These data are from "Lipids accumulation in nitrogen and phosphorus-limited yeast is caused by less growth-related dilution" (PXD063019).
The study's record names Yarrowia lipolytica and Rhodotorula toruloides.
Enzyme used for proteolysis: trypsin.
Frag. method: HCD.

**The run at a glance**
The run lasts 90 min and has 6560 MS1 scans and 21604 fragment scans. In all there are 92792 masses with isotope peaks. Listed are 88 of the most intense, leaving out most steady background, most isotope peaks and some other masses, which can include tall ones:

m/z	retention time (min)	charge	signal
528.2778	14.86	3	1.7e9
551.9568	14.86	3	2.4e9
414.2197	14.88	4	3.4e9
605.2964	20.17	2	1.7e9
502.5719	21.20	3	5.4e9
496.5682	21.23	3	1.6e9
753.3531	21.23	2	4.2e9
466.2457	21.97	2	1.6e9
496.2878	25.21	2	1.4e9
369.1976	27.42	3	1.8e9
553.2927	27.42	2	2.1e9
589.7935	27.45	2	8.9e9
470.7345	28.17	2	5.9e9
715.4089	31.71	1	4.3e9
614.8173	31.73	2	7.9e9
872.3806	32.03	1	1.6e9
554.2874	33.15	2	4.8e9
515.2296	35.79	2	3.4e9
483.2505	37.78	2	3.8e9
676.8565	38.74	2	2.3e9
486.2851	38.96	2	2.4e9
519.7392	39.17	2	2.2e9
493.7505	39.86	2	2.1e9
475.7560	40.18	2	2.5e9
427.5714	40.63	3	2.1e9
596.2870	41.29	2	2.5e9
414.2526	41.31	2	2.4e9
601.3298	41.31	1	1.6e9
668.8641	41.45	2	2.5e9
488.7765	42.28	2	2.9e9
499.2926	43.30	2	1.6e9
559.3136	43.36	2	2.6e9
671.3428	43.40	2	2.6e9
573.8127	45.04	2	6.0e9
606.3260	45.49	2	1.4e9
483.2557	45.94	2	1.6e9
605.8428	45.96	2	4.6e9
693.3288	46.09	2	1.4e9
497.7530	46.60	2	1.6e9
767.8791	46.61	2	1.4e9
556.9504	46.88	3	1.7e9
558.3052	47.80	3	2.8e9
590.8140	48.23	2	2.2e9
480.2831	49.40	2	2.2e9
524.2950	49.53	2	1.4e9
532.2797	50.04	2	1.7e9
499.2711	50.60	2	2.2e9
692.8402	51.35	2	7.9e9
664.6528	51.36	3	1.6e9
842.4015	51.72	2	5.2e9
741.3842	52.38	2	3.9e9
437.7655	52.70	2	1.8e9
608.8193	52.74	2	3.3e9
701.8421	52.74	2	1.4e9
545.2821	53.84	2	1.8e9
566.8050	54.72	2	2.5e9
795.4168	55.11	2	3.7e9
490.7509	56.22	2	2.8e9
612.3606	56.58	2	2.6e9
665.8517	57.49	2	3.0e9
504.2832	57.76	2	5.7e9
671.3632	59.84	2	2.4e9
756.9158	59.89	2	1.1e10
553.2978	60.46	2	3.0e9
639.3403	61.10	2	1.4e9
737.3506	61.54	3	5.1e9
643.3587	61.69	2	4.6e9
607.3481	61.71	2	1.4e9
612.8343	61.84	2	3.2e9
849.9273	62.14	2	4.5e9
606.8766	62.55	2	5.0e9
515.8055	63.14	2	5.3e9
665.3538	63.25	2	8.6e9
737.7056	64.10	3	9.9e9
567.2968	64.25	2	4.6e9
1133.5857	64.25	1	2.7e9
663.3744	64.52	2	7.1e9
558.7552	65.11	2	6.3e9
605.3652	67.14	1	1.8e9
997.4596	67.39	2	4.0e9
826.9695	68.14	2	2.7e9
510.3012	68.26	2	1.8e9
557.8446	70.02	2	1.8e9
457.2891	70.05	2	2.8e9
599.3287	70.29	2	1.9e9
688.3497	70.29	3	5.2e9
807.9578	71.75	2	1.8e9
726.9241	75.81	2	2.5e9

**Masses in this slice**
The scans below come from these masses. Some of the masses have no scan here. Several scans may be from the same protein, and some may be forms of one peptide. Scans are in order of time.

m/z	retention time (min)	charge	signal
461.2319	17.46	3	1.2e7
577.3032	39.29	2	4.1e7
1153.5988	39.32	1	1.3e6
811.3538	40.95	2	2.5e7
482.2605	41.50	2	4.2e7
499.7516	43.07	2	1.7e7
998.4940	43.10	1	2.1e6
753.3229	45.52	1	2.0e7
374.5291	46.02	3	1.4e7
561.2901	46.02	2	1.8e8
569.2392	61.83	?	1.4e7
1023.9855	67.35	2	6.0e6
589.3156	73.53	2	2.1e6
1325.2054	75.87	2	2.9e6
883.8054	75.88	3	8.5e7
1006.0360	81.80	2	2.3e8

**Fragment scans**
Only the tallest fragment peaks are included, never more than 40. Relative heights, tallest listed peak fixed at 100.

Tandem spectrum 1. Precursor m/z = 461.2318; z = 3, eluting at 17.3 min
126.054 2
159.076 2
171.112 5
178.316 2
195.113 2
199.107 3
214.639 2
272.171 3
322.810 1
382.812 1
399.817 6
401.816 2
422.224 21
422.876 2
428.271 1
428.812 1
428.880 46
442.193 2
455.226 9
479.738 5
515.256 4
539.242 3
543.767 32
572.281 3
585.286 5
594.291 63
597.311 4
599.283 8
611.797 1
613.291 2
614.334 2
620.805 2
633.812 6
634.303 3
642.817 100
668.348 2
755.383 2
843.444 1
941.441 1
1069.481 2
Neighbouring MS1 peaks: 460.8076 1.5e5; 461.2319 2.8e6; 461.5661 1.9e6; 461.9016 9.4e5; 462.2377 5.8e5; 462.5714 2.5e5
Peptide call: no confident match

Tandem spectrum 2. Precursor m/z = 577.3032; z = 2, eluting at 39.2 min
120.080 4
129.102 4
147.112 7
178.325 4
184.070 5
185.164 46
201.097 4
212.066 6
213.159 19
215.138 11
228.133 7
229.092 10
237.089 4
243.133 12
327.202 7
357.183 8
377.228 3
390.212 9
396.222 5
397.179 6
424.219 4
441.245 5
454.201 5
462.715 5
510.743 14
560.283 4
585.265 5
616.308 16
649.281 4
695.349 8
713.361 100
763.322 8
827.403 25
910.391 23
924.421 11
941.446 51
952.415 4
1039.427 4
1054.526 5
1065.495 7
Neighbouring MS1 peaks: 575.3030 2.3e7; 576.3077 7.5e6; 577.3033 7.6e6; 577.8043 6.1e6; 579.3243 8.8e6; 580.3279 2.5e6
Peptide call: VLNNPPEGWK (confidence 0.99)
From: NADH-cytochrome b5 reductase (FGENESH: predicted gene_3.399, A0A0K3CBS1)
Identified fragments:
m/z 129.102: y(1)-H2O
m/z 147.112: y(1)
m/z 185.164: a(2)
m/z 201.097: int(NN-CO)
m/z 213.159: b(2)
m/z 228.133: int(LN)
m/z 229.092: int(NN)
m/z 327.202: b(3)
m/z 357.183: y(6)^2+
m/z 390.212: y(3)
m/z 424.219: b(4)-NH3
m/z 441.245: b(4)
m/z 462.715: y(8)-NH3^2+
m/z 616.308: y(5)
m/z 695.349: y(6)-H2O
m/z 713.361: y(6)
m/z 827.403: y(7)
m/z 924.421: y(8)-NH3
m/z 941.446: y(8)
m/z 1054.526: y(9)

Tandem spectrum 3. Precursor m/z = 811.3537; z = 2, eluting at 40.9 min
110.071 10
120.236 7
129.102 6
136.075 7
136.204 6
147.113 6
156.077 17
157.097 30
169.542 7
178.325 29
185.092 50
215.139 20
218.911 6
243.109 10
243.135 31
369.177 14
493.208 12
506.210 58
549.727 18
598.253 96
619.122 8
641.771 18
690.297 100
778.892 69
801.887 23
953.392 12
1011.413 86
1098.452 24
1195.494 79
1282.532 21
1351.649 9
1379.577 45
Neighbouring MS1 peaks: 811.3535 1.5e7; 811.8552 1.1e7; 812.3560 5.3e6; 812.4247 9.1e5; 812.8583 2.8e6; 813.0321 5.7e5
Peptide call: IEPSPSPYEEYSSH (confidence 0.99)
From: Small ribosomal subunit protein uS5 (FGENESH: predicted gene_3.548, A0A061AXW8)
Identified fragments:
m/z 110.071: imm. H
m/z 136.075: imm. Y
m/z 156.077: y(1)
m/z 157.097: int(PS-CO)
m/z 185.092: int(PS)
m/z 215.139: a(2)
m/z 243.109: y(2)
m/z 243.135: b(2)
m/z 369.177: int(PSPS)
m/z 493.208: y(4)
m/z 506.210: y(8)^2+
m/z 549.727: y(9)^2+
m/z 598.253: y(10)^2+
m/z 641.771: y(11)^2+
m/z 690.297: y(12)^2+
m/z 1011.413: y(8)
m/z 1098.452: y(9)
m/z 1195.494: y(10)
m/z 1282.532: y(11)
m/z 1379.577: y(12)

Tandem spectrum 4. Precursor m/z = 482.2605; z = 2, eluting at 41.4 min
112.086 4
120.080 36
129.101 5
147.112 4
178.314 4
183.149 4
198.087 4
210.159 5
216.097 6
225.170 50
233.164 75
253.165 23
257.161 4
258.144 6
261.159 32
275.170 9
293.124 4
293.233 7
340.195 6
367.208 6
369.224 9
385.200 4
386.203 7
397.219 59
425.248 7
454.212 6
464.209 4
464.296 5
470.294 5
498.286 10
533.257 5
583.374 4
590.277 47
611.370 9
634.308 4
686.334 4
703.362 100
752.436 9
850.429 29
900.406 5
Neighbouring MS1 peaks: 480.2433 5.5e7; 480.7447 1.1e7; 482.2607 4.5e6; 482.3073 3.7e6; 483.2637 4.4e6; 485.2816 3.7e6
Peptide call: LFLGEEQK (confidence 0.98)
From: Uncharacterized protein (AAT19DRAFT_12807, A0A2T0ACQ0)
Identified fragments:
m/z 120.080: imm. F
m/z 129.101: y(1)-H2O
m/z 147.112: y(1)
m/z 233.164: a(2)
m/z 257.161: y(2)-H2O
m/z 258.144: y(2)-NH3
m/z 261.159: b(2)
m/z 275.170: y(2)
m/z 386.203: y(3)-H2O
m/z 533.257: y(4)
m/z 590.277: y(5)
m/z 686.334: y(6)-NH3
m/z 703.362: y(6)
m/z 850.429: y(7)

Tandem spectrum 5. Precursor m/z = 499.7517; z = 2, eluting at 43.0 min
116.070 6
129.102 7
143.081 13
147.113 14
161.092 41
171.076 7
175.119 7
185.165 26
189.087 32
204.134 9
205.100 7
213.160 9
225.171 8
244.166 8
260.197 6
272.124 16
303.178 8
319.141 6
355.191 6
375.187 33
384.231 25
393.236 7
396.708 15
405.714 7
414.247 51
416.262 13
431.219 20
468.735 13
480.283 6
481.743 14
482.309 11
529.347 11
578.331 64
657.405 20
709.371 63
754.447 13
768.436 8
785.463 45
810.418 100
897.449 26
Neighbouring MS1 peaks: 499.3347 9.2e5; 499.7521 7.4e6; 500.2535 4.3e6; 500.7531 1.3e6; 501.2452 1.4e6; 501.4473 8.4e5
Peptide call: TSTMGNFIK (confidence 0.99)
From: Small ribosomal subunit protein uS5 (FGENESH: predicted gene_3.548, A0A061AXW8)
Identified fragments:
m/z 129.102: y(1)-H2O
m/z 147.113: y(1)
m/z 161.092: a(2)
m/z 171.076: b(2)-H2O
m/z 189.087: b(2)
m/z 260.197: y(2)
m/z 272.124: b(3)-H2O
m/z 319.141: int(GNF)
m/z 355.191: y(6)^2+
m/z 396.708: y(7)-H2O^2+
m/z 405.714: y(7)^2+
m/z 578.331: y(5)
m/z 709.371: y(6)
m/z 810.418: y(7)
m/z 897.449: y(8)

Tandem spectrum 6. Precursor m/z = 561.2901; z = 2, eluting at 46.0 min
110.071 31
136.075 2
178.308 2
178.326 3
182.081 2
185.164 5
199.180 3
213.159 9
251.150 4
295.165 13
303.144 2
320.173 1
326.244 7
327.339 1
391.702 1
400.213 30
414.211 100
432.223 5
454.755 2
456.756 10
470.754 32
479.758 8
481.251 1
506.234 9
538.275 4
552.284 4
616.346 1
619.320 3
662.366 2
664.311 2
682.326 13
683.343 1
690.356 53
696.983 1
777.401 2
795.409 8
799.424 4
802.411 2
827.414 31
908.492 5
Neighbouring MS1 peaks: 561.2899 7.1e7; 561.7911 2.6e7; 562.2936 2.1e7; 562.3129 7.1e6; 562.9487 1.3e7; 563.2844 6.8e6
Peptide call: YRADIAHLY (confidence 0.99)
From: FGENESH: predicted gene_1.177 protein (FGENESH: predicted gene_1.177, A0A0K3CB07)
Identified fragments:
m/z 110.071: imm. H
m/z 136.075: imm. Y
m/z 182.081: y(1)
m/z 251.150: int(HL)
m/z 295.165: y(2)
m/z 303.144: b(2)-NH3
m/z 320.173: b(2)
m/z 414.211: b(7)^2+
m/z 432.223: y(3)
m/z 470.754: b(8)^2+
m/z 479.758: y(8)^2+
m/z 506.234: b(4)
m/z 552.284: p-H2O^2+
m/z 616.346: y(5)
m/z 619.320: b(5)
m/z 662.366: a(6)
m/z 690.356: b(6)
m/z 799.424: a(7)
m/z 802.411: y(7)
m/z 827.414: b(7)

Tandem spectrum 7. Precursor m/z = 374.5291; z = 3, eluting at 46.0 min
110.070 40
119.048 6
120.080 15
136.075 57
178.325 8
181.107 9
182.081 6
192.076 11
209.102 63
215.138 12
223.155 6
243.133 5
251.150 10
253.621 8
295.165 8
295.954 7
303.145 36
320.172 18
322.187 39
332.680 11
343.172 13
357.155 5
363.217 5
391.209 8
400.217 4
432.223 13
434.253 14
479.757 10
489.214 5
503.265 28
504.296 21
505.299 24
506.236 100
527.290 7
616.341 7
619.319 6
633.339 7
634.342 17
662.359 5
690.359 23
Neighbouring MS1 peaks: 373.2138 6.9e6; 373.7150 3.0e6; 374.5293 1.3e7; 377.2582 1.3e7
Same neutral mass as scan 6, at another charge and at about the same time. Shared peaks include that scan's b(4), b(5), b(6), y(1), y(2), y(3), y(5) and y(8)^2+.
Peptide call: YRADIAHLY (confidence 0.99)
From: FGENESH: predicted gene_1.177 protein (FGENESH: predicted gene_1.177, A0A0K3CB07)
Identified fragments:
m/z 110.070: imm. H
m/z 136.075: imm. Y
m/z 181.107: int(AH-CO)
m/z 182.081: y(1)
m/z 209.102: int(AH)
m/z 223.155: int(HL-CO)
m/z 251.150: int(HL)
m/z 253.621: b(4)^2+
m/z 295.165: y(2)
m/z 303.145: b(2)-NH3
m/z 320.172: b(2)
m/z 322.187: int(IAH)
m/z 343.172: int(RAD)
m/z 363.217: a(3)
m/z 391.209: b(3)
m/z 432.223: y(3)
m/z 479.757: y(8)^2+
m/z 489.214: b(4)-NH3
m/z 503.265: y(4)
m/z 506.236: b(4)
m/z 616.341: y(5)
m/z 619.319: b(5)
m/z 662.359: a(6)
m/z 690.359: b(6)

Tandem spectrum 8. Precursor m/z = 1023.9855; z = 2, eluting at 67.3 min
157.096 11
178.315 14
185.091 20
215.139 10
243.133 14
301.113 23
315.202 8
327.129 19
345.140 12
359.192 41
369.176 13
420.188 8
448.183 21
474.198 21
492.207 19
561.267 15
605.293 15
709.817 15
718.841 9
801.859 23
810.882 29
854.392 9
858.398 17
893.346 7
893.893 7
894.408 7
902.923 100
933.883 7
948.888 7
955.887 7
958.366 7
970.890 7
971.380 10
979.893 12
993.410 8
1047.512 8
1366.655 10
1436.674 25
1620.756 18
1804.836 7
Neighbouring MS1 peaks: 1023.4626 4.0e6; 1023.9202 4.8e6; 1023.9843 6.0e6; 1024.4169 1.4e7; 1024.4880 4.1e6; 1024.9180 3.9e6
Compared with scan 3, the neutral mass is about 425.26 Da heavier. Shared peaks include scan 3's b(2). Shifted by that mass, divided by the ion's charge: that scan's y(8) to 1436.674 (y(12) here), y(8)^2+ to 718.841 (y(12)^2+ here), y(10) to 1620.756 (y(14) here), y(10)^2+ to 810.882 (y(14)^2+ here), y(11)^2+ to 854.392 (y(15)^2+ here).
Peptide call: IEPSPSPYEEYSSHLQLA (confidence 0.90)
From: Small ribosomal subunit protein uS5 (FGENESH: predicted gene_3.548, A0A061AXW8)
Identified fragments:
m/z 215.139: a(2)
m/z 243.133: b(2)
m/z 369.176: int(PSPS)
m/z 718.841: y(12)^2+
m/z 810.882: y(14)^2+
m/z 854.392: y(15)^2+
m/z 894.408: y(16)-NH3^2+
m/z 902.923: y(16)^2+
m/z 1047.512: y(9)
m/z 1436.674: y(12)
m/z 1620.756: y(14)
m/z 1804.836: y(16)

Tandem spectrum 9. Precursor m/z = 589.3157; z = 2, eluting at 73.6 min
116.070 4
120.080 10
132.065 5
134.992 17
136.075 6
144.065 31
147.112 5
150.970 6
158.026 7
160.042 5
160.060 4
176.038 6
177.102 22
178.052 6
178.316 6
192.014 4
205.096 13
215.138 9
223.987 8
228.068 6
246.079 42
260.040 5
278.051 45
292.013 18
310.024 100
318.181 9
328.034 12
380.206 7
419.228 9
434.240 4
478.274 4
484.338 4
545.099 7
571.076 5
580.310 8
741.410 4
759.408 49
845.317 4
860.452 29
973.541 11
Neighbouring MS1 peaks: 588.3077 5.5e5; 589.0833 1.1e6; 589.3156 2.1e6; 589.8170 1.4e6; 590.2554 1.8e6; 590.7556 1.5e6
Peptide call: GFLTPDLWTK (confidence 0.99)
From: Small ribosomal subunit protein uS5 (FGENESH: predicted gene_3.548, A0A061AXW8)
Identified fragments:
m/z 120.080: imm. F
m/z 147.112: y(1)
m/z 177.102: a(2)
m/z 205.096: b(2)
m/z 318.181: b(3)
m/z 380.206: y(6)^2+
m/z 419.228: b(4)
m/z 434.240: y(3)
m/z 478.274: y(8)-H2O^2+
m/z 580.310: p-H2O^2+
m/z 759.408: y(6)
m/z 860.452: y(7)
m/z 973.541: y(8)

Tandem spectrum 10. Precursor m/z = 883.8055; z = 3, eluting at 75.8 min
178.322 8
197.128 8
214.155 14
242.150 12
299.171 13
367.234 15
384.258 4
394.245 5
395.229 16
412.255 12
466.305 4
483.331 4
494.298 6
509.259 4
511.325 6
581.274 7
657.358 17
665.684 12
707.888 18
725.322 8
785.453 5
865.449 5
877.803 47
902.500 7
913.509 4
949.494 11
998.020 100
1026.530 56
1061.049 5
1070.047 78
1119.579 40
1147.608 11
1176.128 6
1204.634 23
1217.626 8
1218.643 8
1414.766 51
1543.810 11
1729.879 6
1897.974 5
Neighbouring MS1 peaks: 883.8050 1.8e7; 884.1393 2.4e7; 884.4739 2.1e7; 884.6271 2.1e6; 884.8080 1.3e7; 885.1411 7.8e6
Peptide call: QLGLVSGPPAWEPVASFQKPENAVK (confidence 0.99)
From: Eukaryotic translation initiation factor 2A (FGENESH: predicted gene_2.535, A0A0K3CAE2)
Identified fragments:
m/z 197.128: int(PV)
m/z 214.155: a(2)
m/z 242.150: b(2)
m/z 299.171: b(3)
m/z 384.258: a(4)
m/z 394.245: b(4)-H2O
m/z 395.229: b(4)-NH3
m/z 412.255: b(4)
m/z 483.331: a(5)
m/z 494.298: b(5)-NH3
m/z 511.325: b(5)
m/z 581.274: int(PPAWE)
m/z 657.358: y(6)
m/z 707.888: y(13)^2+
m/z 785.453: y(7)
m/z 865.449: y(15)^2+
m/z 877.803: p-H2O^3+
m/z 913.509: y(8)
m/z 949.494: y(17)^2+
m/z 998.020: y(18)^2+
m/z 1026.530: y(19)^2+
m/z 1061.049: y(20)-H2O^2+
m/z 1070.047: y(20)^2+
m/z 1119.579: y(21)^2+
m/z 1147.608: y(10)
m/z 1176.128: y(22)^2+
m/z 1204.634: y(23)^2+
m/z 1217.626: b(12)-H2O
m/z 1218.643: y(11)
m/z 1414.766: y(13)
m/z 1543.810: y(14)
m/z 1729.879: y(15)
m/z 1897.974: y(17)

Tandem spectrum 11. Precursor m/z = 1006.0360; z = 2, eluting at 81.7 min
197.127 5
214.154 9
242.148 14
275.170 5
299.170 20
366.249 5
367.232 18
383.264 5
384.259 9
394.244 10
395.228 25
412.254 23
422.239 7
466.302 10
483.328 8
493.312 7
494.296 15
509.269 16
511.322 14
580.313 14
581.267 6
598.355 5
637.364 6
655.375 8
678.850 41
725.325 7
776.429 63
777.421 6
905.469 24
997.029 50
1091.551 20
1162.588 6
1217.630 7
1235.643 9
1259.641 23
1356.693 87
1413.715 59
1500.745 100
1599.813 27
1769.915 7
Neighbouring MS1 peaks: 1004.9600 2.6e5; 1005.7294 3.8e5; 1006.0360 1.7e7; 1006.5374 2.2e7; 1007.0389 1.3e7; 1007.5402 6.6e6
Compared with scan 10, this peptide measures about 638.34 Da lighter. The peaks in common include scan 10's b(2), b(3), b(4) and b(5). Moved by the same mass: scan 10's y(8) to 275.170 (y(2) here), y(10) to 509.269 (y(4) here), y(11) to 580.313 (y(5) here), y(13) to 776.429 (y(7) here), y(14) to 905.469 (y(8) here).
Peptide call: QLGLVSGPPAWEPVASFQK (confidence 0.99)
From: Eukaryotic translation initiation factor 2A (FGENESH: predicted gene_2.535, A0A0K3CAE2)
Identified fragments:
m/z 197.127: int(PV)
m/z 214.154: a(2)
m/z 242.148: b(2)
m/z 275.170: y(2)
m/z 299.170: b(3)
m/z 383.264: int(LGLV)
m/z 384.259: a(4)
m/z 394.244: b(4)-H2O
m/z 395.228: b(4)-NH3
m/z 412.254: b(4)
m/z 422.239: y(3)
m/z 483.328: a(5)
m/z 493.312: b(5)-H2O
m/z 494.296: b(5)-NH3
m/z 509.269: y(4)
m/z 511.322: b(5)
m/z 580.313: y(5)
m/z 581.267: int(PPAWE)
m/z 598.355: b(6)
m/z 637.364: b(7)-H2O
m/z 655.375: b(7)
m/z 678.850: y(12)^2+
m/z 776.429: y(7)
m/z 905.469: y(8)
m/z 997.029: p-H2O^2+
m/z 1091.551: y(9)
m/z 1162.588: y(10)
m/z 1217.630: b(12)-H2O
m/z 1235.643: b(12)
m/z 1259.641: y(11)
m/z 1356.693: y(12)
m/z 1413.715: y(13)
m/z 1500.745: y(14)
m/z 1599.813: y(15)
m/z 1769.915: y(17)

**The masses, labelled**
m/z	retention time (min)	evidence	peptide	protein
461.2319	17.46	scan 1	unknown	-
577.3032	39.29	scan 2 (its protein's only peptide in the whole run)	VLNNPPEGWK	NADH-cytochrome b5 reductase (A0A0K3CBS1) (rests on one peptide)
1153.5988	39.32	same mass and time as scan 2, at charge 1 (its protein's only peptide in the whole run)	VLNNPPEGWK	NADH-cytochrome b5 reductase (A0A0K3CBS1) (rests on one peptide)
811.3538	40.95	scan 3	IEPSPSPYEEYSSH	Small ribosomal subunit protein uS5 (A0A061AXW8)
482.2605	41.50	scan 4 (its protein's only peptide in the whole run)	LFLGEEQK	Uncharacterized protein (A0A2T0ACQ0) (rests on one peptide)
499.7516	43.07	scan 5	TSTMGNFIK	Small ribosomal subunit protein uS5 (A0A061AXW8)
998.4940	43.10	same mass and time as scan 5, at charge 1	TSTMGNFIK	Small ribosomal subunit protein uS5 (A0A061AXW8)
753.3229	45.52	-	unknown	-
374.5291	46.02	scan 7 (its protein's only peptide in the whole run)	YRADIAHLY	FGENESH: predicted gene_1.177 protein (A0A0K3CB07) (rests on one peptide)
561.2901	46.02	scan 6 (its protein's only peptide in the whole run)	YRADIAHLY	FGENESH: predicted gene_1.177 protein (A0A0K3CB07) (rests on one peptide)
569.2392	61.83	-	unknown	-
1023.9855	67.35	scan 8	IEPSPSPYEEYSSHLQLA	Small ribosomal subunit protein uS5 (A0A061AXW8)
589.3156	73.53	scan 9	GFLTPDLWTK	Small ribosomal subunit protein uS5 (A0A061AXW8)
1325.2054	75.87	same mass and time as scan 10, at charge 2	QLGLVSGPPAWEPVASFQKPENAVK	Eukaryotic translation initiation factor 2A (A0A0K3CAE2)
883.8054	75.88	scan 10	QLGLVSGPPAWEPVASFQKPENAVK	Eukaryotic translation initiation factor 2A (A0A0K3CAE2)
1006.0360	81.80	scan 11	QLGLVSGPPAWEPVASFQK	Eukaryotic translation initiation factor 2A (A0A0K3CAE2)

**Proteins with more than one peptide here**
- Scans 3, 5, 8 and 9: 4 peptides of Small ribosomal subunit protein uS5 (FGENESH: predicted gene_3.548, A0A061AXW8). These scans cover residues 207-215 and 226-253 of its 258 residues.
- Scans 10 and 11: 2 peptides of Eukaryotic translation initiation factor 2A (FGENESH: predicted gene_2.535, A0A0K3CAE2). These scans cover residues 15-39 of its 622 residues.